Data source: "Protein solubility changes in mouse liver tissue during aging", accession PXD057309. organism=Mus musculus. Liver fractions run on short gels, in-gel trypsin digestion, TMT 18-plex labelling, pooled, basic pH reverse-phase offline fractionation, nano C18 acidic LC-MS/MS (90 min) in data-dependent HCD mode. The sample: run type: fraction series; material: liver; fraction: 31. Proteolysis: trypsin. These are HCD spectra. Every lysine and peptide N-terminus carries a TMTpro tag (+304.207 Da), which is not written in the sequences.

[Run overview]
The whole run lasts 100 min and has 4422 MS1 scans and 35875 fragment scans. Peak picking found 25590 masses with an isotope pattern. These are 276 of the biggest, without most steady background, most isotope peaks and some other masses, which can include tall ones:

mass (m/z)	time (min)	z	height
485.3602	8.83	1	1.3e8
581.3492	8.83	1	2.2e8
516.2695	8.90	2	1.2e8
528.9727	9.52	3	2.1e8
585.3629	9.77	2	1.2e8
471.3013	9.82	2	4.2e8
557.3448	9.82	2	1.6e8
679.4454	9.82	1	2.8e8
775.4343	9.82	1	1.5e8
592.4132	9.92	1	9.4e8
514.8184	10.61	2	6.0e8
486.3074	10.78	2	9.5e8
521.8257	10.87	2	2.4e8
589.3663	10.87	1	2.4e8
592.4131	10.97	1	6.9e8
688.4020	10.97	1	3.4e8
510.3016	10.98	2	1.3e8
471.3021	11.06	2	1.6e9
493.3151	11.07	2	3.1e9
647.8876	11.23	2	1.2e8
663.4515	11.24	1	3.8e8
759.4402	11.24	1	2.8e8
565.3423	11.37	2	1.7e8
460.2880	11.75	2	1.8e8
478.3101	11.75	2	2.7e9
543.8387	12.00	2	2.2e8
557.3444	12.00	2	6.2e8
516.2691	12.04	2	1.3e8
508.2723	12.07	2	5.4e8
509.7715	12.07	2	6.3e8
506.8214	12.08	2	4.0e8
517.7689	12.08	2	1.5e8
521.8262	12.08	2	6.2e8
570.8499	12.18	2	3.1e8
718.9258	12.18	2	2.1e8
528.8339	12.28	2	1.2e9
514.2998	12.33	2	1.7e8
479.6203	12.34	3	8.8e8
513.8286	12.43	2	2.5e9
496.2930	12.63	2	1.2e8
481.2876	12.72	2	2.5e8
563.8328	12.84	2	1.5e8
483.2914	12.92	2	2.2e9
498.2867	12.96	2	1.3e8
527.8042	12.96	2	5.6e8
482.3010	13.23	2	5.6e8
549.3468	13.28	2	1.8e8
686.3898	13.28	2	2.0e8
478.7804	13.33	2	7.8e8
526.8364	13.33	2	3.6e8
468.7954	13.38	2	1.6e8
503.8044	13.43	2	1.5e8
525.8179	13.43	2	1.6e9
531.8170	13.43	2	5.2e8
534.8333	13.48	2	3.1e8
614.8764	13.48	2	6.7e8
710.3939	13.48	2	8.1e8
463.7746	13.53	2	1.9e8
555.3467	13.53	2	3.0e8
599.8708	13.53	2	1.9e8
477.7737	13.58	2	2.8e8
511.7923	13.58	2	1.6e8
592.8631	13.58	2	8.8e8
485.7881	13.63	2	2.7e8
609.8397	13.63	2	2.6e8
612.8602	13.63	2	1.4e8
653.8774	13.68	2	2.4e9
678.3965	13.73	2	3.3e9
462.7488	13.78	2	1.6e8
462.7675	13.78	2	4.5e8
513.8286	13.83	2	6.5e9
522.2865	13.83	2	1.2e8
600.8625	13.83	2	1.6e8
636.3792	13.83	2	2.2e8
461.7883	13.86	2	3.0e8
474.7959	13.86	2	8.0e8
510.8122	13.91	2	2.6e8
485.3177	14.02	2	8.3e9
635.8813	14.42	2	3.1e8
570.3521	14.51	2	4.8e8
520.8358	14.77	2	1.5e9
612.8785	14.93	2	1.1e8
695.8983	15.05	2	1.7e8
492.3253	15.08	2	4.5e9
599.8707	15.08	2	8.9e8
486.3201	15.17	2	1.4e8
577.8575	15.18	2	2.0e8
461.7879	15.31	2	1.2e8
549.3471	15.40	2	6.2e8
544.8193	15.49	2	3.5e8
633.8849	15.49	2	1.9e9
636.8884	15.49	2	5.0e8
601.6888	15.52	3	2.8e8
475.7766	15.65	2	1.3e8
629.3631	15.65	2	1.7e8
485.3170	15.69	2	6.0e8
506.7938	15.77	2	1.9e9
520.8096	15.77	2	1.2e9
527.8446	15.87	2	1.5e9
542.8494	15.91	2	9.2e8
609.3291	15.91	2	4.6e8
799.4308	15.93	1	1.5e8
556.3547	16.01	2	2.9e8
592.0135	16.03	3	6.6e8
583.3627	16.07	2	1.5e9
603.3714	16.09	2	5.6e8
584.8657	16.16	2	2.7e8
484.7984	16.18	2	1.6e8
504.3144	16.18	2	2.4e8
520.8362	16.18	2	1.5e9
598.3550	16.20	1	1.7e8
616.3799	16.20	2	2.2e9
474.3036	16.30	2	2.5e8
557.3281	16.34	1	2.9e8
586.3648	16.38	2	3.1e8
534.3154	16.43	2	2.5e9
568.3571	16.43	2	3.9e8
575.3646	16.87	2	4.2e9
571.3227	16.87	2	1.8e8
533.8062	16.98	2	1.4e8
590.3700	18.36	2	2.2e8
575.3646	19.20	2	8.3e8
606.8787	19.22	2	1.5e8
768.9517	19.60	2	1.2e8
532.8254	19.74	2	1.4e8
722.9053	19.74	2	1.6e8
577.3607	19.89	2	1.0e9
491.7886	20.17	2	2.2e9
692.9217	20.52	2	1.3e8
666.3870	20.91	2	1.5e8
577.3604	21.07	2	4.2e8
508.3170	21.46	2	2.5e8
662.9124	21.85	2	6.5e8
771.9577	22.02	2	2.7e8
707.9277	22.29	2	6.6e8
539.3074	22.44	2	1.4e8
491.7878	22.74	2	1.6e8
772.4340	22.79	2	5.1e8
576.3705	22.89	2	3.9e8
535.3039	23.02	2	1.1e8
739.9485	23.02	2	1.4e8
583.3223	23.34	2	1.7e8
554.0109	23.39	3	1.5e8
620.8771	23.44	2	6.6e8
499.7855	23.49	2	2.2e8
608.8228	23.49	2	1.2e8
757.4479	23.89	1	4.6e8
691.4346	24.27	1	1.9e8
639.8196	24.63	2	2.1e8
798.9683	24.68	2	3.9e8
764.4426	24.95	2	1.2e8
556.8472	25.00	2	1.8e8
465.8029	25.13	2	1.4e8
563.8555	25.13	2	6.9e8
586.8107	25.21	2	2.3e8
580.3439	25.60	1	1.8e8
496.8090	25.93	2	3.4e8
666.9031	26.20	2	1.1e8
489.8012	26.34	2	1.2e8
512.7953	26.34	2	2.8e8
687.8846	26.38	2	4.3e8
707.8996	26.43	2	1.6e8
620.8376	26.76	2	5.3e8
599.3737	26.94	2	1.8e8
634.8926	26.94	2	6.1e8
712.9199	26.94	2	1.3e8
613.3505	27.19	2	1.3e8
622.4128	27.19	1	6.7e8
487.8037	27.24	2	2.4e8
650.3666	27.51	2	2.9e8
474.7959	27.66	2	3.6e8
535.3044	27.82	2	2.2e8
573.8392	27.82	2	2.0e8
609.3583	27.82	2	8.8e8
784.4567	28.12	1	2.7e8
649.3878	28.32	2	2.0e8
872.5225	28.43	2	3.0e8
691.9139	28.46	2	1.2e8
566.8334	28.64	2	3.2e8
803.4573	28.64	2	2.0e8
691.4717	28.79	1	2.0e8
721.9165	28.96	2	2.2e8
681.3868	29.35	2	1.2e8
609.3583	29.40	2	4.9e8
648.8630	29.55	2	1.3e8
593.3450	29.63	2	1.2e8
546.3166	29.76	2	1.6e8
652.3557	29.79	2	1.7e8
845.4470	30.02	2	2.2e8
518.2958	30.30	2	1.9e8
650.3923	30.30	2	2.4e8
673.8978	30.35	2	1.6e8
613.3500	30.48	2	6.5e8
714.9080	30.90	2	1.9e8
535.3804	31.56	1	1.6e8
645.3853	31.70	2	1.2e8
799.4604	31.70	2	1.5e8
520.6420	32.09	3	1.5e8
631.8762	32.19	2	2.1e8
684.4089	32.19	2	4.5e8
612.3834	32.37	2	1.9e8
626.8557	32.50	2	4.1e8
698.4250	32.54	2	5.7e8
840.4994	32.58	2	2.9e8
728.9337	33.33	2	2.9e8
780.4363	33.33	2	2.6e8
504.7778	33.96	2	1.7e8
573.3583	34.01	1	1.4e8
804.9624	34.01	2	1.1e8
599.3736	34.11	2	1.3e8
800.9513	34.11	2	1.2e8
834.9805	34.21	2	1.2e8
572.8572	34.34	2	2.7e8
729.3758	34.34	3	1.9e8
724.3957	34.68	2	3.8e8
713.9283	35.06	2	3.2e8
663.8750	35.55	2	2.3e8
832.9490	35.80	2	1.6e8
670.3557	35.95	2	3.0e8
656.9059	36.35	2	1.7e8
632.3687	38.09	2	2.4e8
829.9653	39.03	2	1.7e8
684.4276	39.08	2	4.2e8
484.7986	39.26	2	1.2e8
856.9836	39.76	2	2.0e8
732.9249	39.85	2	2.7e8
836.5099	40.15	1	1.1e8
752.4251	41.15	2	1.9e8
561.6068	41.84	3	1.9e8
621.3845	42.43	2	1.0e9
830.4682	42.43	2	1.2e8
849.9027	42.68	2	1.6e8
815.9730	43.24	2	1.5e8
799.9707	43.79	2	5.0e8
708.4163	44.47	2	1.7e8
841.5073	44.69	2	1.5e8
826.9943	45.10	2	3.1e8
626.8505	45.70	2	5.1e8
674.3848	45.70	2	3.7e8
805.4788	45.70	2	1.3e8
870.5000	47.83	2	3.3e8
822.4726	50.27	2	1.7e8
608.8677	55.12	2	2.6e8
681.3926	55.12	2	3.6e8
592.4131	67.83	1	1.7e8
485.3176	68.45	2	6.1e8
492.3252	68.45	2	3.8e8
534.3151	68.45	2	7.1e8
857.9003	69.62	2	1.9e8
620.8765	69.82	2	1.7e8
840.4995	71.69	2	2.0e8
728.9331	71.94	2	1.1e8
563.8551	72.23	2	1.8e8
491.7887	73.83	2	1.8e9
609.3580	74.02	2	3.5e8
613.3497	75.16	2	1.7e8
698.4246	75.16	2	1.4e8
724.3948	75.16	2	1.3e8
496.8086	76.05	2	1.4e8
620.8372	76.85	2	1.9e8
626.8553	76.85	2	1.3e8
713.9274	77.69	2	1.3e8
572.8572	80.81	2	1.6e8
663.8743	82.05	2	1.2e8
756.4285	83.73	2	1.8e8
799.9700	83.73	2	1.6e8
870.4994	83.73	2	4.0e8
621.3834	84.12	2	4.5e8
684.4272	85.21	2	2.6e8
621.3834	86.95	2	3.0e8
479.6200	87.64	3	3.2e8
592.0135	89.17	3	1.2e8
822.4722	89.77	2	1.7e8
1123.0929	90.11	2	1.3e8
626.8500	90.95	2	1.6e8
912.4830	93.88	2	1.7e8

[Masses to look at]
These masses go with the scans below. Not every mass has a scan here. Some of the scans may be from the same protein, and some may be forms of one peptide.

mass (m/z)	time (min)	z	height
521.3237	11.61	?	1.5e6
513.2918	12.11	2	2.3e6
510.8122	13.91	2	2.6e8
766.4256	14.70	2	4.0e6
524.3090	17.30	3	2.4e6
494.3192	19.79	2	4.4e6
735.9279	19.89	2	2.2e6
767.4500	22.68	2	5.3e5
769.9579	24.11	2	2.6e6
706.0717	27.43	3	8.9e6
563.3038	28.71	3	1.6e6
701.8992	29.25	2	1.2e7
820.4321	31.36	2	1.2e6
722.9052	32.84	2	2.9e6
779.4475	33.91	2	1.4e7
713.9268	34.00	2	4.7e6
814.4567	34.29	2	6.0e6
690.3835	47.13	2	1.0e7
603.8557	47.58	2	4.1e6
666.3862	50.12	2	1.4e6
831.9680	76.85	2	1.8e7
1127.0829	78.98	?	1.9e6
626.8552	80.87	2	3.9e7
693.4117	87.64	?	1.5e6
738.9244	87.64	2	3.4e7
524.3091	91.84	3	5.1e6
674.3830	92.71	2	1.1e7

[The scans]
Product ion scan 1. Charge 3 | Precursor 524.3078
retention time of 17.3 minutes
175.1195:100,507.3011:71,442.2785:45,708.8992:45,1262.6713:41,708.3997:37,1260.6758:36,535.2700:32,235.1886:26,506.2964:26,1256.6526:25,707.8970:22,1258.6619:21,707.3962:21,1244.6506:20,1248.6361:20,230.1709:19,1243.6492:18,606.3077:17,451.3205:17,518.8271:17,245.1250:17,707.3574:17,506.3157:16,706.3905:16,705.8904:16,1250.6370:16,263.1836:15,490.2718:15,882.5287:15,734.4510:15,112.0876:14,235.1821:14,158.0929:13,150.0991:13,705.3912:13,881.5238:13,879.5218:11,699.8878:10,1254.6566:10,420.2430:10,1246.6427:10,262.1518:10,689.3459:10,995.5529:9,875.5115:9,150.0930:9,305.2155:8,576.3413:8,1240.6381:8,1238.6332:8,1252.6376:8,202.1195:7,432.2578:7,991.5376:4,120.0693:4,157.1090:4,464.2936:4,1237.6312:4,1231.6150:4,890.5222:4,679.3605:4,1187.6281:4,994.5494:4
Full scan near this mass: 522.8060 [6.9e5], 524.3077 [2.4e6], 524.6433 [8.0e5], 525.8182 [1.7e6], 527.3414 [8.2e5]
Matched peaks: 175.1195 y1 +R | 518.8271 y7++ | 576.3413 y8++ +D | 420.2430 b1 +D | 535.2700 b2 +D | 606.3077 b3 +A | 707.3574 b4 +T | 157.1090 y1-H2O | 158.0929 y1-NH3 | 734.4510 y4-NH3 | 689.3459 b4-H2O | 679.3605 a4 | 112.0876 Imm-R-NH3 | 305.2155 intact tag
Top candidate: DDATLSGKR
Estimated confidence: 0.99
Protein: 28 kDa heat- and acid-stable phosphoprotein (Pdap1, Q3UHX2)

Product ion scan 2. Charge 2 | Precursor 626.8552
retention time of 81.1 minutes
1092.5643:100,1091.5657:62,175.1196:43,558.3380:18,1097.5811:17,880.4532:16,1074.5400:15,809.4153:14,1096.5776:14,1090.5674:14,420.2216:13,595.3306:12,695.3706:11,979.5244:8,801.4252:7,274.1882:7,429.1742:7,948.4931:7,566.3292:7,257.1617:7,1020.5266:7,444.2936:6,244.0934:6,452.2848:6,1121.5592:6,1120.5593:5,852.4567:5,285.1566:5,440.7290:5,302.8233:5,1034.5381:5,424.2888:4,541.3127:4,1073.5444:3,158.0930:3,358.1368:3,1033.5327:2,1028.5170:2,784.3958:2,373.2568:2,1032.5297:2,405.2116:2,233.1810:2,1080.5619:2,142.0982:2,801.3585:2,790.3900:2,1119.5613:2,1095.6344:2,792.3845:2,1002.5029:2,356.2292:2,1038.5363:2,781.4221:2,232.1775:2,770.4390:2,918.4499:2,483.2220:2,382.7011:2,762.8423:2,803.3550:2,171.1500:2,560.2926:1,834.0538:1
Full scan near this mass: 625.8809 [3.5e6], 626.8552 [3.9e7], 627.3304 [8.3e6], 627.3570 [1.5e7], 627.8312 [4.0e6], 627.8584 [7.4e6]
Matched peaks: 175.1196 y1 +R | 274.1882 y2 +V | 373.2568 y3 +V | 444.2936 y4 +A | 558.3380 y5 +N | 801.4252 y7 +NE | 452.2848 b1 +F | 566.3292 b2 +N | 695.3706 b3 +E | 809.4153 b4 +N | 880.4532 b5 +A | 979.5244 b6 +V | 158.0930 y1-NH3 | 257.1617 y2-NH3 | 356.2292 y3-NH3 | 541.3127 y5-NH3 | 784.3958 y7-NH3 | 792.3845 b4-NH3 | 424.2888 a1 | 781.4221 a4 | 852.4567 a5 | 285.1566 int(NAV) | 358.1368 int(NEN) | 429.1742 int(NENA)
Top candidate: FNENAVVR
Estimated confidence: 0.99
Protein: Galectin-9 (Lgals9, O08573)

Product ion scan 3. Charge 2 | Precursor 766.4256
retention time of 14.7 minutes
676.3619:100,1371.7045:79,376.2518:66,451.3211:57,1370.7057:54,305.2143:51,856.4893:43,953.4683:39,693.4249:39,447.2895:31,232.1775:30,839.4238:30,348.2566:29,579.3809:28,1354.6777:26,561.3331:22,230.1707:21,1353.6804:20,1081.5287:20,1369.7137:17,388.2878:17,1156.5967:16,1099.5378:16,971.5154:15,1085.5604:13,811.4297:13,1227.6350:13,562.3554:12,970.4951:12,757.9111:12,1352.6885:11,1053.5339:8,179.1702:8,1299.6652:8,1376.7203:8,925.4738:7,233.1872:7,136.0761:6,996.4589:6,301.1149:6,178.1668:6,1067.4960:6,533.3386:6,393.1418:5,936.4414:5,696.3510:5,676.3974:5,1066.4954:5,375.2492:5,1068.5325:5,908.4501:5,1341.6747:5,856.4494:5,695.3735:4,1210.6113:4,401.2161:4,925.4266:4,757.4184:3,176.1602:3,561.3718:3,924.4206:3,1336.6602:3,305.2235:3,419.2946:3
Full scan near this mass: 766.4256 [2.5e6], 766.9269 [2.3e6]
Matched peaks: 451.3211 y1 +K | 579.3809 y2 +Q | 693.4249 y3 +N | 856.4893 y4 +Y | 971.5154 y5 +D | 1085.5604 y6 +N | 1156.5967 y7 +A | 376.2518 b1 +A | 447.2895 b2 +A | 561.3331 b3 +N | 676.3619 b4 +D | 839.4238 b5 +Y | 953.4683 b6 +N | 1081.5287 b7 +Q | 561.3718 y2-H2O | 562.3554 y2-NH3 | 676.3974 y3-NH3 | 1068.5325 y6-NH3 | 936.4414 b6-NH3 | 348.2566 a1 | 419.2946 a2 | 533.3386 a3 | 811.4297 a5 | 925.4738 a6 | 1053.5339 a7 | 757.4184 precursor-H2O++ | 757.9111 precursor-NH3++ | 301.1149 int(AND) | 393.1418 int(NDY) | 136.0761 Imm-Y | 305.2143 intact tag
Top candidate: AANDYNQK
Estimated confidence: 0.99
Protein: DDB1- and CUL4-associated factor 13 (Dcaf13, Q6PAC3)

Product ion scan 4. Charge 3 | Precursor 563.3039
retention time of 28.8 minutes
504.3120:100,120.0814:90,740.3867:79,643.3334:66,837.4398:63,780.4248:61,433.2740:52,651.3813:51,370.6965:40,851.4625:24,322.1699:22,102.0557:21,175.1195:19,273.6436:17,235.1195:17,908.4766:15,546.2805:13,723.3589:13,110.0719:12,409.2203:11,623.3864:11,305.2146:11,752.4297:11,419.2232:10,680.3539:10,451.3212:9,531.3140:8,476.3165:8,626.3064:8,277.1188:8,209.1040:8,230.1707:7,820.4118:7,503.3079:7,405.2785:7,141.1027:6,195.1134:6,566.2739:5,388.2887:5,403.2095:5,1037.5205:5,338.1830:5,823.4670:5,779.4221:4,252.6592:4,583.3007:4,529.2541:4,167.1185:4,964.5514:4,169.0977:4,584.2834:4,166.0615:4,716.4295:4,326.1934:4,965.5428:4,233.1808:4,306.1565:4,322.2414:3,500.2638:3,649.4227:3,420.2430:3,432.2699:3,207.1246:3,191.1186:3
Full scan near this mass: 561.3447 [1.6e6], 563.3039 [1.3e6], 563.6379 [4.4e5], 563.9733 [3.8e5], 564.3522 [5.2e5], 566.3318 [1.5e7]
Matched peaks: 175.1195 y1 +R | 338.1830 y2 +Y | 409.2203 y3 +A | 546.2805 y4 +H | 273.6436 y4++ | 643.3334 y5 +P | 322.1699 y5++ | 740.3867 y6 +P | 370.6965 y6++ | 837.4398 y7 +P | 419.2232 y7++ | 908.4766 y8 +A | 1037.5205 y9 +E | 433.2740 b1 +Q | 504.3120 b2 +A | 651.3813 b3 +F | 780.4248 b4 +E | 851.4625 b5 +A | 529.2541 y4-NH3 | 626.3064 y5-NH3 | 723.3589 y6-NH3 | 820.4118 y7-NH3 | 584.2834 y10-NH3++ | 405.2785 a1 | 476.3165 a2 | 623.3864 a3 | 752.4297 a4 | 823.4670 a5 | 141.1027 int(AP-CO) | 167.1185 int(PP-CO) | 169.0977 int(AP) | 195.1134 int(PP) | 207.1246 int(PH-CO) | 209.1040 int(HA) | 235.1195 int(PH) | 277.1188 int(FE) | 306.1565 int(PHA) | 403.2095 int(PPHA) | 500.2638 int(PPPHA) | 566.2739 int(PPHAY) | 102.0557 Imm-E | 110.0719 Imm-H | 120.0814 Imm-F | 305.2146 intact tag
Top candidate: QAFEAPPPHAYR
Estimated confidence: 0.99
Protein: Thyroid receptor-interacting protein 6 (Trip6, Q9Z1Y4)

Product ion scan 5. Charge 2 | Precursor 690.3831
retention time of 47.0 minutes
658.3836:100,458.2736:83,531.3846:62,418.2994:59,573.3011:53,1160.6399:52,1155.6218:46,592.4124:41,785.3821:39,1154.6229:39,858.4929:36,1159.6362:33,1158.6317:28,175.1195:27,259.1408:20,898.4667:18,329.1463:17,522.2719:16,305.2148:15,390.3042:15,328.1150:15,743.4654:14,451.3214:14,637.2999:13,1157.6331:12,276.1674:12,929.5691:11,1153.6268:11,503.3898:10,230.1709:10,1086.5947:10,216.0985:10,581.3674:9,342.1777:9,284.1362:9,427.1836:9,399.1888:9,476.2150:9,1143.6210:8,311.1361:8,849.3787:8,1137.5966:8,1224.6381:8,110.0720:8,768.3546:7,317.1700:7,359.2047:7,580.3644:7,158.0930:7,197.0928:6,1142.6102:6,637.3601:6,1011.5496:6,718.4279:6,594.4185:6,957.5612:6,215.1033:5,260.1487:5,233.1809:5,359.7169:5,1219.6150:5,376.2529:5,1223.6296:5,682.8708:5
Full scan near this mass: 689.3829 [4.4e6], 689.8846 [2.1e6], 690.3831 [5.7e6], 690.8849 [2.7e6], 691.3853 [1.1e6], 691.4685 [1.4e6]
Matched peaks: 175.1195 y1 +R | 276.1674 y2 +T | 522.2719 y4 +VM(+15.99) | 637.2999 y5 +D | 849.3787 y7 +PD | 418.2994 b1 +L | 531.3846 b2 +I | 743.4654 b4 +PD | 858.4929 b5 +D | 957.5612 b6 +V | 158.0930 y1-NH3 | 259.1408 y2-NH3 | 359.2047 y3-CH4SO | 458.2736 y4-CH4SO | 573.3011 y5-CH4SO | 785.3821 y7-CH4SO | 898.4667 y8-CH4SO | 1086.5947 b7-H2O | 390.3042 a1 | 503.3898 a2 | 929.5691 a6 | 658.3836 precursor-CH4SO++ | 328.1150 int(PDD) | 427.1836 int(PDDV) | 305.2148 intact tag
Top candidate: LIPDDVM(+15.99)TR
Estimated confidence: 0.99
Protein: GTP:AMP phosphotransferase AK3, mitochondrial (Ak3, Q9WTP7)

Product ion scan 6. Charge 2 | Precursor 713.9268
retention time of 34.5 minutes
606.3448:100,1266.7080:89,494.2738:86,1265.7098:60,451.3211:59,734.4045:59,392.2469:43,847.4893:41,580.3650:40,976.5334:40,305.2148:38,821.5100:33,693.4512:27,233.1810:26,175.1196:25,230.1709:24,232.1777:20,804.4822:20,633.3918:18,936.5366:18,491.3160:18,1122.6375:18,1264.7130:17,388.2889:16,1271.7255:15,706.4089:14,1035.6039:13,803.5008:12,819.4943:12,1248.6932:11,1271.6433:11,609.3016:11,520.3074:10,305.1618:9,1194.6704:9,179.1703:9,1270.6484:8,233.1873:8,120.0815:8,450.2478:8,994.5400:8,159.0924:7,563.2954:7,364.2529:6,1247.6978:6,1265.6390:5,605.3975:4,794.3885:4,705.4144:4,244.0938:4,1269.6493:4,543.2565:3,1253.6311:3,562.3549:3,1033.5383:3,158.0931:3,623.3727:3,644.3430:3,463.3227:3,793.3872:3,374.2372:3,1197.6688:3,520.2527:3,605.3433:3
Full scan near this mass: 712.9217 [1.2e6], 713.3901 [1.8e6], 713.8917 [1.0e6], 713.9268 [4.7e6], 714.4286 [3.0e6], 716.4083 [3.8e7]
Matched peaks: 451.3211 y1 +K | 580.3650 y2 +E | 693.4512 y3 +L | 821.5100 y4 +Q | 936.5366 y5 +D | 1035.6039 y6 +V | 392.2469 b1 +S | 491.3160 b2 +V | 606.3448 b3 +D | 734.4045 b4 +Q | 847.4893 b5 +L | 976.5334 b6 +E | 562.3549 y2-H2O | 803.5008 y4-H2O | 804.4822 y4-NH3 | 364.2529 a1 | 463.3227 a2 | 706.4089 a4 | 819.4943 a5 | 705.4144 precursor-NH3++ | 244.0938 int(DQ) | 305.2148 intact tag
Top candidate: SVDQLEK
Estimated confidence: 0.99
Protein: RNA cytidine acetyltransferase (Nat10, Q8K224)

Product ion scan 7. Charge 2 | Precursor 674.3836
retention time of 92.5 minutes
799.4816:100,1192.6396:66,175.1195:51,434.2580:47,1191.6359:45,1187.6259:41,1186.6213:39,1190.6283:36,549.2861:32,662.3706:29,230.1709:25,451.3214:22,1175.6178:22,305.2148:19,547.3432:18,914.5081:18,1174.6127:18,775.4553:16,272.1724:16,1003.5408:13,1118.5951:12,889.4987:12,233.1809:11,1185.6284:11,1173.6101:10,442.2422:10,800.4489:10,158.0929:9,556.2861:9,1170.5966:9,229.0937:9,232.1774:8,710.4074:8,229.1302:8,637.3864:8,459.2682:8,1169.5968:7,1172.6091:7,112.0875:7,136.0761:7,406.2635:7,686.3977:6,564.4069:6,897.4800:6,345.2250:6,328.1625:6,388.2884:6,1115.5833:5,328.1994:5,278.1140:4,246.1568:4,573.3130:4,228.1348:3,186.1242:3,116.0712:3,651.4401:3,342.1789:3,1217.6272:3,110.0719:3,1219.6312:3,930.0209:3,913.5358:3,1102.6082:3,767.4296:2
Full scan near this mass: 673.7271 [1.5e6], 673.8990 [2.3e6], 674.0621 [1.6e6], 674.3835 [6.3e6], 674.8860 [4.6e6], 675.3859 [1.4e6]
Matched peaks: 175.1195 y1 +R | 246.1568 y2 +A | 345.2250 y3 +V | 459.2682 y4 +N | 573.3130 y5 +N | 686.3977 y6 +L | 799.4816 y7 +L | 914.5081 y8 +D | 434.2580 b1 +E | 549.2861 b2 +D | 662.3706 b3 +L | 775.4553 b4 +L | 889.4987 b5 +N | 1003.5408 b6 +N | 1102.6082 b7 +V | 158.0929 y1-NH3 | 229.1302 y2-NH3 | 328.1994 y3-NH3 | 442.2422 y4-NH3 | 556.2861 y5-NH3 | 897.4800 y8-NH3 | 406.2635 a1 | 228.1348 int(LN) | 229.0937 int(NN) | 328.1625 int(NNV) | 342.1789 int(LNN) | 112.0875 Imm-R-NH3 | 305.2148 intact tag
Top candidate: EDLLNNVAR
Estimated confidence: 0.99
Protein: 4-aminobutyrate aminotransferase, mitochondrial (Abat, P61922)

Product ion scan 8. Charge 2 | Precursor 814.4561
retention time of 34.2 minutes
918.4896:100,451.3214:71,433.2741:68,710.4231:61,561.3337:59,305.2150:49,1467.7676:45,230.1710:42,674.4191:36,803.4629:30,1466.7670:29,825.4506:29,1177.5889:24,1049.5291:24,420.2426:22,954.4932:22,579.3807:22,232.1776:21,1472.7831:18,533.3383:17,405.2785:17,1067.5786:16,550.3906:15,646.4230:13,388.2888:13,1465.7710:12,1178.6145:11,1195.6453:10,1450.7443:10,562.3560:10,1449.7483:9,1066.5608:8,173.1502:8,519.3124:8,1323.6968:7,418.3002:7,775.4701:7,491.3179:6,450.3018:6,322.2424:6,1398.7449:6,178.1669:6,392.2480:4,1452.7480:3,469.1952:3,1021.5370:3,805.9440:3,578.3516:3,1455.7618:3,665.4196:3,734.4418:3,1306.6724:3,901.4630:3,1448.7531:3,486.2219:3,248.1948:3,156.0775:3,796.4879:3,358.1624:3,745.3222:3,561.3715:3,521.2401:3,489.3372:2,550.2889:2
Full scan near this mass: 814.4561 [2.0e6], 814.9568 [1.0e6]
Matched peaks: 451.3214 y1 +K | 579.3807 y2 +Q | 710.4231 y3 +M | 825.4506 y4 +D | 954.4932 y5 +E | 1067.5786 y6 +L | 1195.6453 y7 +Q | 433.2741 b1 +Q | 561.3337 b2 +Q | 674.4191 b3 +L | 803.4629 b4 +E | 918.4896 b5 +D | 1049.5291 b6 +M | 1177.5889 b7 +Q | 561.3715 y2-H2O | 562.3560 y2-NH3 | 1178.6145 y7-NH3 | 901.4630 b5-NH3 | 405.2785 a1 | 533.3383 a2 | 646.4230 a3 | 775.4701 a4 | 1021.5370 a6 | 805.9440 precursor-NH3++ | 358.1624 int(LED) | 486.2219 int(QLED) | 305.2150 intact tag
Top candidate: QQLEDMQK
Estimated confidence: 0.99
Protein: Prospero homeobox protein 1 (Prox1, P48437)

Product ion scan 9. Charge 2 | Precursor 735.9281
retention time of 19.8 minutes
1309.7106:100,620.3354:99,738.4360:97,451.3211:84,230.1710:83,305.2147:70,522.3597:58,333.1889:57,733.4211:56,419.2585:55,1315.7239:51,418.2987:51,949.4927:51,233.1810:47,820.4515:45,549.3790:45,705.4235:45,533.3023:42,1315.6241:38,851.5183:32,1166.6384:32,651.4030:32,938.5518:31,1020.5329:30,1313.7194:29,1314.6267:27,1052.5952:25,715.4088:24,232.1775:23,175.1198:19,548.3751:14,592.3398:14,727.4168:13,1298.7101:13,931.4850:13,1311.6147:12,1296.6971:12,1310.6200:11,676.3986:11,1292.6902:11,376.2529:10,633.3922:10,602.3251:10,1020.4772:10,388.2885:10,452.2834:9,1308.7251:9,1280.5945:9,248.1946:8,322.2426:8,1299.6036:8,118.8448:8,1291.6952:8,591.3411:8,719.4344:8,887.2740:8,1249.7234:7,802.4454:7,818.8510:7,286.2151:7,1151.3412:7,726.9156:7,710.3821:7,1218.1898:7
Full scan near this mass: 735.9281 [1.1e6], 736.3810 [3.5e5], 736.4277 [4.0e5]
Matched peaks: 451.3211 y1 +K | 522.3597 y2 +A | 651.4030 y3 +E | 738.4360 y4 +S | 851.5183 y5 +I | 938.5518 y6 +S | 1052.5952 y7 +N | 419.2585 b1 +N | 533.3023 b2 +N | 620.3354 b3 +S | 733.4211 b4 +I | 820.4515 b5 +S | 949.4927 b6 +E | 1020.5329 b7 +A | 633.3922 y3-H2O | 602.3251 b3-H2O | 715.4088 b4-H2O | 802.4454 b5-H2O | 931.4850 b6-H2O | 592.3398 a3 | 705.4235 a4 | 726.9156 precursor-H2O++ | 727.4168 precursor-NH3++ | 305.2147 intact tag
Top candidate: NNSISEAK
Estimated confidence: 0.99
Protein: 1-phosphatidylinositol 4,5-bisphosphate phosphodiesterase beta-3 (Plcb3, P51432)

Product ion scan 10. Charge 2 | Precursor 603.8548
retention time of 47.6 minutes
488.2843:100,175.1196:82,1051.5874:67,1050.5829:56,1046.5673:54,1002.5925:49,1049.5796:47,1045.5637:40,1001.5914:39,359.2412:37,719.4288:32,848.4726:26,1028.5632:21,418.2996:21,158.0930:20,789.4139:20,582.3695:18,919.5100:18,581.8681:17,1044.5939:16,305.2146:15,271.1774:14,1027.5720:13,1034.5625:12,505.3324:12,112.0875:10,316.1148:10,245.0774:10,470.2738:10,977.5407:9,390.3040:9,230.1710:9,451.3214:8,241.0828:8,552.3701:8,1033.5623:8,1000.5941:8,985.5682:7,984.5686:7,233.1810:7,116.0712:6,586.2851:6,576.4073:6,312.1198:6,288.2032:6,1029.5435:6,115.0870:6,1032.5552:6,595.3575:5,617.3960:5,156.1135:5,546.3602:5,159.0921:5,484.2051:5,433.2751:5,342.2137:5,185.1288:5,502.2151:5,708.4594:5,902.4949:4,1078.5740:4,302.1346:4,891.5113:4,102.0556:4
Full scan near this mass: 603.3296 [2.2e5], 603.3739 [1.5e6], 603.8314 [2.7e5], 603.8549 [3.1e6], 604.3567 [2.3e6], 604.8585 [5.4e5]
Matched peaks: 175.1196 y1 +R | 288.2032 y2 +L | 359.2412 y3 +A | 488.2843 y4 +E | 789.4139 y7 +SVD | 418.2996 b1 +I | 505.3324 b2 +S | 719.4288 b4 +VD | 848.4726 b5 +E | 919.5100 b6 +A | 158.0930 y1-NH3 | 271.1774 y2-NH3 | 342.2137 y3-NH3 | 470.2738 y4-H2O | 586.2851 y5-NH3 | 390.3040 a1 | 576.4073 a3 | 891.5113 a6 | 302.1346 int(SVD) | 316.1148 int(DEA) | 102.0556 Imm-E | 112.0875 Imm-R-NH3 | 305.2146 intact tag
Top candidate: ISVDEALR
Estimated confidence: 0.99
Protein: Mitogen-activated protein kinase 9 (Mapk9, Q9WTU6)

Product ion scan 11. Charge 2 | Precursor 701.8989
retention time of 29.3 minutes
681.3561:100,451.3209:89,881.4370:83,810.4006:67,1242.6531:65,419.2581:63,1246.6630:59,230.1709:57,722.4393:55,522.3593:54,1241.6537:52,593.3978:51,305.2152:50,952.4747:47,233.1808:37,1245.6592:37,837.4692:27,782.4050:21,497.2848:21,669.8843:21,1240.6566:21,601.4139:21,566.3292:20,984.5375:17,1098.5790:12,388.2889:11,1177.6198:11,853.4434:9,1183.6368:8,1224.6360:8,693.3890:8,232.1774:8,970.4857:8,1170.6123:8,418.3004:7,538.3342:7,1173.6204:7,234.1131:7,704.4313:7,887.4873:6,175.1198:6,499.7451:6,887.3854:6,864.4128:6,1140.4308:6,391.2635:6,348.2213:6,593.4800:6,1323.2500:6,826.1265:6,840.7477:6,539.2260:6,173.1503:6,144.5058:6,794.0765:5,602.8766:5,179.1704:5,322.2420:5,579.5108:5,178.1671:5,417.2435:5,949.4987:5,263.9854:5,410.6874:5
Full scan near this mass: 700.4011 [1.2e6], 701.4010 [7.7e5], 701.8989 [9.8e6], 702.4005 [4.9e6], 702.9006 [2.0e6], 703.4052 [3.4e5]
Matched peaks: 451.3209 y1 +K | 522.3593 y2 +A | 593.3978 y3 +A | 722.4393 y4 +E | 837.4692 y5 +D | 984.5375 y6 +F | 419.2581 b1 +N | 566.3292 b2 +F | 681.3561 b3 +D | 810.4006 b4 +E | 881.4370 b5 +A | 952.4747 b6 +A | 704.4313 y4-H2O | 864.4128 b5-NH3 | 391.2635 a1 | 538.3342 a2 | 782.4050 a4 | 853.4434 a5 | 693.3890 precursor-NH3++ | 305.2152 intact tag
Top candidate: NFDEAAK
Estimated confidence: 0.99
Protein: Cytochrome c oxidase assembly factor 7 (Coa7, Q921H9)

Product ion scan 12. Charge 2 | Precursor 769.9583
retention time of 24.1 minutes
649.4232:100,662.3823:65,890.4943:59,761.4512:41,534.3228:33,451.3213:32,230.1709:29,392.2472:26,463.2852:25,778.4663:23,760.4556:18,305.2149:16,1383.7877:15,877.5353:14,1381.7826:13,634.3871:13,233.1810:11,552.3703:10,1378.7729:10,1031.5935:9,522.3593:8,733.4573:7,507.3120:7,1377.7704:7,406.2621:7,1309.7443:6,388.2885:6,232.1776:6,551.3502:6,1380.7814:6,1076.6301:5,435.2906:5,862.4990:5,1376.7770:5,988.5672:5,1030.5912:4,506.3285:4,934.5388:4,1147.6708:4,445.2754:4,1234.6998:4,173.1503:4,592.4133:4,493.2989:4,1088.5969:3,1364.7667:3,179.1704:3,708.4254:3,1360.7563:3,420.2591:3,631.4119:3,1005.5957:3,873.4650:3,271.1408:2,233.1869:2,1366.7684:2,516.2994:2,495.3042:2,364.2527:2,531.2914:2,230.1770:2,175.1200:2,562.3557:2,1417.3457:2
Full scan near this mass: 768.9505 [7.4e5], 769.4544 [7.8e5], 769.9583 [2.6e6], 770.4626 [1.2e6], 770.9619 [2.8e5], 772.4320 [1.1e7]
Matched peaks: 451.3213 y1 +K | 552.3703 y2 +T | 649.4232 y3 +P | 778.4663 y4 +E | 877.5353 y5 +V | 1005.5957 y6 +Q | 1076.6301 y7 +A | 1147.6708 y8 +A | 392.2472 b1 +S | 463.2852 b2 +A | 534.3228 b3 +A | 662.3823 b4 +Q | 761.4512 b5 +V | 890.4943 b6 +E | 1088.5969 b8 +PT | 631.4119 y3-H2O | 760.4556 y4-H2O | 988.5672 y6-NH3 | 445.2754 b2-H2O | 873.4650 b6-NH3 | 364.2527 a1 | 435.2906 a2 | 506.3285 a3 | 634.3871 a4 | 733.4573 a5 | 862.4990 a6 | 271.1408 int(AAQ) | 305.2149 intact tag
Top candidate: SAAQVEPTK
Estimated confidence: 0.99
Protein: Ras GTPase-activating protein-binding protein 1 (G3bp1, Q571F9)

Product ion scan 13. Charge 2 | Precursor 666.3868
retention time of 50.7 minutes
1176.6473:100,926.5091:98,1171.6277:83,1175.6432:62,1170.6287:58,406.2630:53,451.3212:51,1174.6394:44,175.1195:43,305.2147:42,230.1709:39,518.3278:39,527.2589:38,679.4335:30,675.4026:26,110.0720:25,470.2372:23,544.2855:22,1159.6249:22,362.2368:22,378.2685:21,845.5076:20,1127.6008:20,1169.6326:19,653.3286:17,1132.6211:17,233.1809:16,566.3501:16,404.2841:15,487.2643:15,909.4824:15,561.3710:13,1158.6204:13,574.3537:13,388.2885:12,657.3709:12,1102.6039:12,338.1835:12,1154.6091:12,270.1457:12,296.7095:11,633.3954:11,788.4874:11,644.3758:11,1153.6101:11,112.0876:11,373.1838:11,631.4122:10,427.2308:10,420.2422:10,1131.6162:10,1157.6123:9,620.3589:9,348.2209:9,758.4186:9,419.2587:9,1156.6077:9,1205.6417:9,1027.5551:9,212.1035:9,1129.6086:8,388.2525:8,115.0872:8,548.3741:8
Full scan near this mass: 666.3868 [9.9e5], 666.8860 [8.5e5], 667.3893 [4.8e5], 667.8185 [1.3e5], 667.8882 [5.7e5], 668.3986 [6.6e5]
Matched peaks: 175.1195 y1 +R | 487.2643 y4 +PNT | 544.2855 y5 +G | 657.3709 y6 +L | 758.4186 y7 +T | 926.5091 y9 +PA | 406.2630 b1 +T | 574.3537 b3 +PA | 675.4026 b4 +T | 788.4874 b5 +L | 845.5076 b6 +G | 373.1838 y3-NH3 | 470.2372 y4-NH3 | 527.2589 y5-NH3 | 909.4824 y9-NH3 | 378.2685 a1 | 270.1457 int(PAT) | 112.0876 Imm-R-NH3 | 305.2147 intact tag
Top candidate: TPATLGPNTR
Estimated confidence: 0.99
Protein: UDP-glucuronosyltransferase (Ugt2b36, Q3UEP4)

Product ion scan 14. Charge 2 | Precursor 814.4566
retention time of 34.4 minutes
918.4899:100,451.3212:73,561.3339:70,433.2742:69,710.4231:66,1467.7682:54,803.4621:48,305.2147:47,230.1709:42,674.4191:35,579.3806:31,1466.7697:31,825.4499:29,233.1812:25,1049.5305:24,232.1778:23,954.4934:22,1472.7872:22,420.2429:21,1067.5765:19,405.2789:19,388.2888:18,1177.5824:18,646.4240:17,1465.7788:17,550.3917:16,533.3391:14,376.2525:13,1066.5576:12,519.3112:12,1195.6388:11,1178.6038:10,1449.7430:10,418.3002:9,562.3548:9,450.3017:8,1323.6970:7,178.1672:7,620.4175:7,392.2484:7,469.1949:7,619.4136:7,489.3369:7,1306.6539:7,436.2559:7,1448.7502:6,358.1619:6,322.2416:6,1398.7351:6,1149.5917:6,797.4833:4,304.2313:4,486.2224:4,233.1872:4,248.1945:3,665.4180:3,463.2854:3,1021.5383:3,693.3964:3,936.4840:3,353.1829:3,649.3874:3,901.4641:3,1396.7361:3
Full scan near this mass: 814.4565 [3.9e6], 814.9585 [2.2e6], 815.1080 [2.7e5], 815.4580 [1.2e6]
The same precursor as scan 8 and at about the same time. Shared peaks include that scan's b7, y1, y2, y3, y4, y5, y6 and y7.
Matched peaks: 451.3212 y1 +K | 579.3806 y2 +Q | 710.4231 y3 +M | 825.4499 y4 +D | 954.4934 y5 +E | 1067.5765 y6 +L | 1195.6388 y7 +Q | 433.2742 b1 +Q | 561.3339 b2 +Q | 674.4191 b3 +L | 803.4621 b4 +E | 918.4899 b5 +D | 1049.5305 b6 +M | 1177.5824 b7 +Q | 562.3548 y2-NH3 | 693.3964 y3-NH3 | 936.4840 y5-H2O | 1178.6038 y7-NH3 | 901.4641 b5-NH3 | 405.2789 a1 | 533.3391 a2 | 646.4240 a3 | 1021.5383 a6 | 1149.5917 a7 | 358.1619 int(LED) | 486.2224 int(QLED) | 305.2147 intact tag
Top candidate: QQLEDMQK
Estimated confidence: 0.99
Protein: Prospero homeobox protein 1 (Prox1, P48437)

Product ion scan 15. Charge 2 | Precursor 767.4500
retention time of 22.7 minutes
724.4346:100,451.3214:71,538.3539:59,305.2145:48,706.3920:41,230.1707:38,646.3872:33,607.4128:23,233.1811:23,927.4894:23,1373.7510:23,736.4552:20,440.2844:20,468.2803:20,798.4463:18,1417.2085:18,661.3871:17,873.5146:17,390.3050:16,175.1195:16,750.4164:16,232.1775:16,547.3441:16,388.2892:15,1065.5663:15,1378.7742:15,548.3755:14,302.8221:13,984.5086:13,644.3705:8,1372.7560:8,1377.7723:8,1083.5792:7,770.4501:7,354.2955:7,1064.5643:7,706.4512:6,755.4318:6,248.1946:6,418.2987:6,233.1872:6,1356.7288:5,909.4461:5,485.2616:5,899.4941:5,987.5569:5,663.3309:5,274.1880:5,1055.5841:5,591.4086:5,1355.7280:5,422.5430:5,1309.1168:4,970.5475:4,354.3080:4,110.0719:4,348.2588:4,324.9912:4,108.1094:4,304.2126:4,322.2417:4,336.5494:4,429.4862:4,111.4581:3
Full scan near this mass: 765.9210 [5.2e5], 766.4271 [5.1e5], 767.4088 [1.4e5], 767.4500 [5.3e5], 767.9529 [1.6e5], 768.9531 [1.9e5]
Matched peaks: 451.3214 y1 +K | 607.4128 y3 +GV | 736.4552 y4 +E | 873.5146 y5 +H | 987.5569 y6 +N | 418.2987 b1 +I | 547.3441 b2 +E | 661.3871 b3 +N | 798.4463 b4 +H | 927.4894 b5 +E | 984.5086 b6 +G | 1083.5792 b7 +V | 1065.5663 b7-H2O | 390.3050 a1 | 770.4501 a4 | 899.4941 a5 | 1055.5841 a7 | 110.0719 Imm-H | 305.2145 intact tag
Top candidate: IENHEGVK
Estimated confidence: 0.99
Protein: Pyruvate kinase PKLR (Pklr, P53657)

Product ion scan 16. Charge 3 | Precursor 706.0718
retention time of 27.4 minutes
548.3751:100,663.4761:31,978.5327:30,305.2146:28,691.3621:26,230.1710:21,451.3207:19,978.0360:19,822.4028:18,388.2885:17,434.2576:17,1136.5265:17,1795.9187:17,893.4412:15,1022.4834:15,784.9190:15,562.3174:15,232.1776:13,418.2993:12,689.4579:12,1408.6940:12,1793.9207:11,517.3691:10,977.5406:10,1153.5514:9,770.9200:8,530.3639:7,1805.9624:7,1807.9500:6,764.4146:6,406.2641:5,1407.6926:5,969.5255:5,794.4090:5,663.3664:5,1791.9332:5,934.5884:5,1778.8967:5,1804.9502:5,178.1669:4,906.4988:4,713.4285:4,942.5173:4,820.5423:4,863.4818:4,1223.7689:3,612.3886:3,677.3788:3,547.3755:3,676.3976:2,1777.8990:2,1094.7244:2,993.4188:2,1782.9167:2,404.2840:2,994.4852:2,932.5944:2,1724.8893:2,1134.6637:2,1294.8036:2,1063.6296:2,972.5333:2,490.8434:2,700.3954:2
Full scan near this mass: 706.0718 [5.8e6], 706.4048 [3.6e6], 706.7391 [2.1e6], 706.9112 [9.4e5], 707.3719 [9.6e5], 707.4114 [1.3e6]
Matched peaks: 451.3207 y1 +K | 548.3751 y2 +P | 490.8434 y3++ +K | 1094.7244 y4 +N | 1223.7689 y5 +E | 612.3886 y5++ | 1294.8036 y6 +A | 713.4285 y7++ +M | 434.2576 b1 +E | 562.3174 b2 +Q | 691.3621 b3 +E | 822.4028 b4 +M | 893.4412 b5 +A | 1022.4834 b6 +E | 1136.5265 b7 +N | 784.9190 b8++ +K | 530.3639 y2-H2O | 406.2641 a1 | 663.3664 a3 | 794.4090 a4 | 994.4852 a6 | 700.3954 precursor-NH3+++ | 676.3976 int(ENK) | 305.2146 intact tag
Top candidate: EQEMAENKPK
Estimated confidence: 0.99
Protein: Prospero homeobox protein 1 (Prox1, P48437)

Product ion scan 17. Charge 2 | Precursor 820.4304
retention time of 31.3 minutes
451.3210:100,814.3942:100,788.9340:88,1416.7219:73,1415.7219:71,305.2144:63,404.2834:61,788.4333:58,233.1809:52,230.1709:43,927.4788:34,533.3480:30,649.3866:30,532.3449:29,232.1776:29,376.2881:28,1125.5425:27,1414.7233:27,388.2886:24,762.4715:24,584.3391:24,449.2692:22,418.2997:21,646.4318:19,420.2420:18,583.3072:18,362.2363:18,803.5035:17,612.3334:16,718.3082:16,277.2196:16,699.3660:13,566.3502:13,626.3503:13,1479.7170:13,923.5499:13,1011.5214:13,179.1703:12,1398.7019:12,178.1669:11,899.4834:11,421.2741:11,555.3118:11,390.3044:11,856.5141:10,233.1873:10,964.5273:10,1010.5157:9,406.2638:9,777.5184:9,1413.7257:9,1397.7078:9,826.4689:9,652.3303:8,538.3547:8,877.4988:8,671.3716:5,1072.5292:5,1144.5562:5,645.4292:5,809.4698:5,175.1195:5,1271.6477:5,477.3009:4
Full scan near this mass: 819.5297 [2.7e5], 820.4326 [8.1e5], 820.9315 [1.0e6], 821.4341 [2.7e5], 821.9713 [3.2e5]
Matched peaks: 451.3210 y1 +K | 566.3502 y2 +D | 826.4689 y4 +LM(+15.99) | 362.2363 b1 +G | 449.2692 b2 +S | 612.3334 b3 +Y | 699.3660 b4 +S | 814.3942 b5 +D | 927.4788 b6 +L | 649.3866 y3-CH4SO | 762.4715 y4-CH4SO | 877.4988 y5-CH4SO | 964.5273 y6-CH4SO | 1010.5157 y6-H2O | 1125.5425 b8-CH4SO | 421.2741 a2 | 584.3391 a3 | 671.3716 a4 | 899.4834 a6 | 788.4333 precursor-CH4SO++ | 305.2144 intact tag | 788.9340 precursor-CH4SO++ iso1
Top candidate: GSYSDLM(+15.99)DK
Estimated confidence: 0.99
Protein: ATP-binding cassette sub-family C member 2 (Abcc2, Q8VI47)

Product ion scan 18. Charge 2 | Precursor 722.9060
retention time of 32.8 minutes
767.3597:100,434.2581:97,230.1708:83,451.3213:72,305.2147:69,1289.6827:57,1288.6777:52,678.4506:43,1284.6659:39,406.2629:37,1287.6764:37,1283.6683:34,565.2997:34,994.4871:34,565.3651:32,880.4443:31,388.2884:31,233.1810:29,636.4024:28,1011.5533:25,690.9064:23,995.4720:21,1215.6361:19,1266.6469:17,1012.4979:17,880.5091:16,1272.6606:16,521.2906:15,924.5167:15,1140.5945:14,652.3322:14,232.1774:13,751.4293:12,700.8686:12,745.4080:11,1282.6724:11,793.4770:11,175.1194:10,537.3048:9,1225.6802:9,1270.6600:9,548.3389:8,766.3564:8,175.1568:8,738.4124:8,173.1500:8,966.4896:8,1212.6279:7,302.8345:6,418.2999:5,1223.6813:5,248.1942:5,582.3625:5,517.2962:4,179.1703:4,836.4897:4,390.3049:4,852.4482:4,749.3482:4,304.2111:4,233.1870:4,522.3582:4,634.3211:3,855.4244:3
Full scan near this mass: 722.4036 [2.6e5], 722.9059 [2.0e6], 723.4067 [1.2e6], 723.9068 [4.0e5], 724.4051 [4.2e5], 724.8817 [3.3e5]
Matched peaks: 451.3213 y1 +K | 565.3651 y2 +N | 678.4506 y3 +L | 793.4770 y4 +D | 880.5091 y5 +S | 1011.5533 y6 +M | 434.2581 b1 +E | 565.2997 b2 +M | 652.3322 b3 +S | 767.3597 b4 +D | 880.4443 b5 +L | 994.4871 b6 +N | 548.3389 y2-NH3 | 634.3211 b3-H2O | 749.3482 b4-H2O | 406.2629 a1 | 537.3048 a2 | 852.4482 a5 | 966.4896 a6 | 305.2147 intact tag
Top candidate: EMSDLNK
Estimated confidence: 0.99
Protein: N-alpha-acetyltransferase 35, NatC auxiliary subunit (Naa35, Q6PHQ8)

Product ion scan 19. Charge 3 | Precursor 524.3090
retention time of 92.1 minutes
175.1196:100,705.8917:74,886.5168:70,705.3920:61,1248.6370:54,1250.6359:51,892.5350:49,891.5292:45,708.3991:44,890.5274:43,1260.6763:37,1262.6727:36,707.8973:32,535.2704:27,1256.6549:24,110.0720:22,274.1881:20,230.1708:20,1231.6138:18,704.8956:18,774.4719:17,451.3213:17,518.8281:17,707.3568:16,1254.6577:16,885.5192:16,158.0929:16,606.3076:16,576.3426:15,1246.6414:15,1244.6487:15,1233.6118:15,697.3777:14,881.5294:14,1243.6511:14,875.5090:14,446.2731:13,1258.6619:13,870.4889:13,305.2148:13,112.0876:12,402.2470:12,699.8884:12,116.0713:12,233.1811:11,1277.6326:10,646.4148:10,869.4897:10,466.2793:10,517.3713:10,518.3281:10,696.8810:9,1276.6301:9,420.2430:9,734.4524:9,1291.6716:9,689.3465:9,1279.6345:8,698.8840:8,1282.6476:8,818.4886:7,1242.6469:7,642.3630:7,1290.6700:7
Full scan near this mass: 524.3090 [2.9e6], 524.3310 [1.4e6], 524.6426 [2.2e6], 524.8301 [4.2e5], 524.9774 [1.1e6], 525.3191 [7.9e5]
Same precursor as scan 1, but 75 min later. Recurring here: scan 1's b1, b2, b3, b4, y1, y7++ and y8++.
Matched peaks: 175.1196 y1 +R | 518.8281 y7++ | 576.3426 y8++ +D | 420.2430 b1 +D | 535.2704 b2 +D | 606.3076 b3 +A | 707.3568 b4 +T | 158.0929 y1-NH3 | 734.4524 y4-NH3 | 689.3465 b4-H2O | 112.0876 Imm-R-NH3 | 305.2148 intact tag
Top candidate: DDATLSGKR
Estimated confidence: 0.99
Protein: 28 kDa heat- and acid-stable phosphoprotein (Pdap1, Q3UHX2)

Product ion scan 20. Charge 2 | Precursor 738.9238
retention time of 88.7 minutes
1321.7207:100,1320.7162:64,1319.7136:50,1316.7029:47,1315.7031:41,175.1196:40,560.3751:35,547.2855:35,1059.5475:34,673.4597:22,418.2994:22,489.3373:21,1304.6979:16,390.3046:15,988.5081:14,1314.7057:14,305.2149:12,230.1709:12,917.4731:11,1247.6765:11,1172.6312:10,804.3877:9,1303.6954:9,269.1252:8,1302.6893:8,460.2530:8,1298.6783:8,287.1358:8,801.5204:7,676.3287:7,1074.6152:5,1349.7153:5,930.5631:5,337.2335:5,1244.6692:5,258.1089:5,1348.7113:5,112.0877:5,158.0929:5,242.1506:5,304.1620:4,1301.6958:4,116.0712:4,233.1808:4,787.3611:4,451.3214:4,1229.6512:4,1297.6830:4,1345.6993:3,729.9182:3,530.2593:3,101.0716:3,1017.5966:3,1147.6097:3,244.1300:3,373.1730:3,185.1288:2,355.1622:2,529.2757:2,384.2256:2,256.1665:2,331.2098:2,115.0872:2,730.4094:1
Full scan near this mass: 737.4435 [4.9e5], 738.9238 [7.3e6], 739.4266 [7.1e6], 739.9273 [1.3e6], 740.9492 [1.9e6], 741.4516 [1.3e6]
Matched peaks: 175.1196 y1 +R | 304.1620 y2 +E | 460.2530 y4 +GV | 547.2855 y5 +S | 676.3287 y6 +E | 804.3877 y7 +Q | 917.4731 y8 +I | 988.5081 y9 +A | 1059.5475 y10 +A | 418.2994 b1 +L | 489.3373 b2 +A | 560.3751 b3 +A | 673.4597 b4 +I | 801.5204 b5 +Q | 930.5631 b6 +E | 1017.5966 b7 +S | 1074.6152 b8 +G | 158.0929 y1-NH3 | 287.1358 y2-NH3 | 529.2757 y5-H2O | 530.2593 y5-NH3 | 787.3611 y7-NH3 | 390.3046 a1 | 729.9182 precursor-H2O++ | 730.4094 precursor-NH3++ | 244.1300 int(SGV) | 256.1665 int(AAI) | 373.1730 int(ESGV) | 384.2256 int(AAIQ) | 101.0716 Imm-Q | 112.0877 Imm-R-NH3 | 305.2149 intact tag
Top candidate: LAAIQESGVER
Estimated confidence: 0.99
Protein: Proteasome subunit beta type-6 (Psmb6, Q60692)

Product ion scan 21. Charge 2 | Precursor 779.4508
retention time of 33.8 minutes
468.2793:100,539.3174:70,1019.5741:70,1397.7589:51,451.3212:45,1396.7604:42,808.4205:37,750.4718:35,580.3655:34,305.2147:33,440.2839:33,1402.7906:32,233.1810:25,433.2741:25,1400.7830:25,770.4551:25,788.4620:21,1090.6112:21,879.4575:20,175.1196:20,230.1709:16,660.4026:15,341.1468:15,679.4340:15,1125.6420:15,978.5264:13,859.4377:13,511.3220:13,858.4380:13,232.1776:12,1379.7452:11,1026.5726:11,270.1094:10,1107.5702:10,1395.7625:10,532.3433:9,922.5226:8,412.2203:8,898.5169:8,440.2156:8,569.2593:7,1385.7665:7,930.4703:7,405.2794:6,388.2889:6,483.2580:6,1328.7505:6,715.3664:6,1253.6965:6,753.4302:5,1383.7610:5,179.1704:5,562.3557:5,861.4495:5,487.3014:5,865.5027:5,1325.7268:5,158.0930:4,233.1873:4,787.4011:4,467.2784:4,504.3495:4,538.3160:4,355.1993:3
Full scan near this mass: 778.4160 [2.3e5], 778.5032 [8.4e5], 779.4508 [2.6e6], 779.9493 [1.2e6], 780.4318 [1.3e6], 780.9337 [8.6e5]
Matched peaks: 451.3212 y1 +K | 580.3655 y2 +E | 679.4340 y3 +V | 750.4718 y4 +A | 865.5027 y5 +D | 922.5226 y6 +G | 1019.5741 y7 +P | 1090.6112 y8 +A | 468.2793 b1 +Y | 539.3174 b2 +A | 808.4205 b5 +PGD | 879.4575 b6 +A | 978.5264 b7 +V | 1107.5702 b8 +E | 562.3557 y2-H2O | 861.4495 b6-H2O | 440.2839 a1 | 511.3220 a2 | 270.1094 int(PGD) | 341.1468 int(APGD) | 440.2156 int(PGDAV) | 569.2593 int(PGDAVE) | 305.2147 intact tag
Top candidate: YAPGDAVEK
Estimated confidence: 0.90
Protein: RNA cytidine acetyltransferase (Nat10, Q8K224)

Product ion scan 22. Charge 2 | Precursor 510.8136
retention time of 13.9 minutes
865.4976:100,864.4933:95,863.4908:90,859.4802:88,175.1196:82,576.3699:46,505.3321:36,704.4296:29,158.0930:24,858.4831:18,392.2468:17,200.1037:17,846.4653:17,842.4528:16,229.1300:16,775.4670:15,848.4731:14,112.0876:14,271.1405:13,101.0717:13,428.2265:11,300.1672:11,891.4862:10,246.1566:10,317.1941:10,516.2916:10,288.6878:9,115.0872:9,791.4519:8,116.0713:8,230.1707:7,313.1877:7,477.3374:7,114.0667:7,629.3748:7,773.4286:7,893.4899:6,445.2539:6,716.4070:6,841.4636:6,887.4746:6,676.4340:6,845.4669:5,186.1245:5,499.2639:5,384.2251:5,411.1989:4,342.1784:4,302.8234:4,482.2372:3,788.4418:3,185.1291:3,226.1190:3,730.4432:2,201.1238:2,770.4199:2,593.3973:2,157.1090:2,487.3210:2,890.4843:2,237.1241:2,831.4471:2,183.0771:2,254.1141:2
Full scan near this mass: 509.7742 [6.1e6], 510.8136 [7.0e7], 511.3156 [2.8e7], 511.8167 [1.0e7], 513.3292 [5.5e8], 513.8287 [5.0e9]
Matched peaks: 175.1196 y1 +R | 246.1566 y2 +A | 317.1941 y3 +A | 445.2539 y4 +Q | 516.2916 y5 +A | 629.3748 y6 +L | 392.2468 b1 +S | 505.3321 b2 +L | 576.3699 b3 +A | 704.4296 b4 +Q | 775.4670 b5 +A | 157.1090 y1-H2O | 158.0930 y1-NH3 | 229.1300 y2-NH3 | 300.1672 y3-NH3 | 428.2265 y4-NH3 | 499.2639 y5-NH3 | 487.3210 b2-H2O | 477.3374 a2 | 676.4340 a4 | 271.1405 int(AQA) | 313.1877 int(LAQ) | 342.1784 int(AQAA) | 384.2251 int(LAQA) | 101.0717 Imm-Q | 112.0876 Imm-R-NH3
Top candidate: SLAQAAR
Estimated confidence: 0.99
Protein: Talin-1 (Tln1, P26039)

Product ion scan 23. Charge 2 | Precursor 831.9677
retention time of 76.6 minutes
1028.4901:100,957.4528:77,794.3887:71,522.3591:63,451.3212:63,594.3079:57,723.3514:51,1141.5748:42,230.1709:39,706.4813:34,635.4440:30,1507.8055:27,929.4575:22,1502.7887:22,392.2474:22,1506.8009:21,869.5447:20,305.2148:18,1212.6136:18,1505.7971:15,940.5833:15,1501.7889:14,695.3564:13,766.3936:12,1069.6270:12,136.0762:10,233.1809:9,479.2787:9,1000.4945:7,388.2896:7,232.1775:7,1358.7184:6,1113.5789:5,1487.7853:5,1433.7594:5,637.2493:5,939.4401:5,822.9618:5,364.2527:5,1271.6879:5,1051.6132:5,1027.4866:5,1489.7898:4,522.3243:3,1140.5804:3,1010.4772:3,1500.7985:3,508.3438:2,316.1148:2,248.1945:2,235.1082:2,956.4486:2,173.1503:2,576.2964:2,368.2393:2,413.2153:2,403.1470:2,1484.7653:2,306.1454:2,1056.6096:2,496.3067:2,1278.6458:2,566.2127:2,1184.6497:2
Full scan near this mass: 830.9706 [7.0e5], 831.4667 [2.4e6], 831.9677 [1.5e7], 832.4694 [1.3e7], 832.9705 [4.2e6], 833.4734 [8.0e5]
Matched peaks: 451.3212 y1 +K | 522.3591 y2 +A | 635.4440 y3 +I | 706.4813 y4 +A | 869.5447 y5 +Y | 940.5833 y6 +A | 1069.6270 y7 +E | 1184.6497 y8 +D | 1271.6879 y9 +S | 392.2474 b1 +S | 479.2787 b2 +S | 594.3079 b3 +D | 723.3514 b4 +E | 794.3887 b5 +A | 957.4528 b6 +Y | 1028.4901 b7 +A | 1141.5748 b8 +I | 1212.6136 b9 +A | 1051.6132 y7-H2O | 576.2964 b3-H2O | 939.4401 b6-H2O | 1010.4772 b7-H2O | 364.2527 a1 | 695.3564 a4 | 766.3936 a5 | 929.4575 a6 | 1000.4945 a7 | 1113.5789 a8 | 822.9618 precursor-H2O++ | 235.1082 int(AY) | 306.1454 int(AYA) | 316.1148 int(DEA) | 403.1470 int(SDEA) | 136.0762 Imm-Y | 305.2148 intact tag
Top candidate: SSDEAYAIAK
Estimated confidence: 0.99
Protein: Succinate--CoA ligase [ADP-forming] subunit beta, mitochondrial (Sucla2, Q9Z2I9)

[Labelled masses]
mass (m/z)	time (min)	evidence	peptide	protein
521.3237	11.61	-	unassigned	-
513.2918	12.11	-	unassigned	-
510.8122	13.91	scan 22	SLAQAAR	Tln1
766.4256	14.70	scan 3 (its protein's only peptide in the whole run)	AANDYNQK	Dcaf13 (rests on one peptide)
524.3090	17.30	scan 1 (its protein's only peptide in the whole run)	DDATLSGKR	Pdap1 (rests on one peptide)
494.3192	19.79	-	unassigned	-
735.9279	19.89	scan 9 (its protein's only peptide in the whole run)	NNSISEAK	Plcb3 (rests on one peptide)
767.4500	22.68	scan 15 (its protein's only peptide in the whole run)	IENHEGVK	Pklr (rests on one peptide)
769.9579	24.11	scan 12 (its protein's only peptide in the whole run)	SAAQVEPTK	G3bp1 (rests on one peptide)
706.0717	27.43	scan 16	EQEMAENKPK	Prox1
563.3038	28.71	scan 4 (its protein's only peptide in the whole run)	QAFEAPPPHAYR	Trip6 (rests on one peptide)
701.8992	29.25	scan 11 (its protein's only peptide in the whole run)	NFDEAAK	Coa7 (rests on one peptide)
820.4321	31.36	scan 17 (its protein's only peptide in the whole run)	GSYSDLM(+15.99)DK	Abcc2 (rests on one peptide)
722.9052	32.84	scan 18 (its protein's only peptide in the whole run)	EMSDLNK	Naa35 (rests on one peptide)
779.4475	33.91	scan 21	YAPGDAVEK	Nat10
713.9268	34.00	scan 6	SVDQLEK	Nat10
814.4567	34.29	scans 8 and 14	QQLEDMQK	Prox1
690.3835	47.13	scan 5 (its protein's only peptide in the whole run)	LIPDDVM(+15.99)TR	Ak3 (rests on one peptide)
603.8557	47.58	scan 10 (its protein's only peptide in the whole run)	ISVDEALR	Mapk9 (rests on one peptide)
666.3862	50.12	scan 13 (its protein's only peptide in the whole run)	TPATLGPNTR	Ugt2b36 (rests on one peptide)
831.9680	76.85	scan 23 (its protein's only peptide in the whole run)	SSDEAYAIAK	Sucla2 (rests on one peptide)
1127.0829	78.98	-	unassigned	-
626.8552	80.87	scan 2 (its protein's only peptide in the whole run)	FNENAVVR	Lgals9 (rests on one peptide)
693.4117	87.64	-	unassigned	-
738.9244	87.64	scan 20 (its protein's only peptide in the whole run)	LAAIQESGVER	Psmb6 (rests on one peptide)
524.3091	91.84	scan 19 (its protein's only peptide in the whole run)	DDATLSGKR	Pdap1 (rests on one peptide)
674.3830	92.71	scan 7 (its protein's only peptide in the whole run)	EDLLNNVAR	Abat (rests on one peptide)

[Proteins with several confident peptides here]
- Scans 6 and 21: 2 peptides of RNA cytidine acetyltransferase (Nat10, Q8K224). These scans cover residues 471-479 and 876-882 of its 1024 residues.
- Scans 8, 14 and 16: 2 peptides of Prospero homeobox protein 1 (Prox1, P48437). These scans cover residues 241-248 and 317-326 of its 737 residues.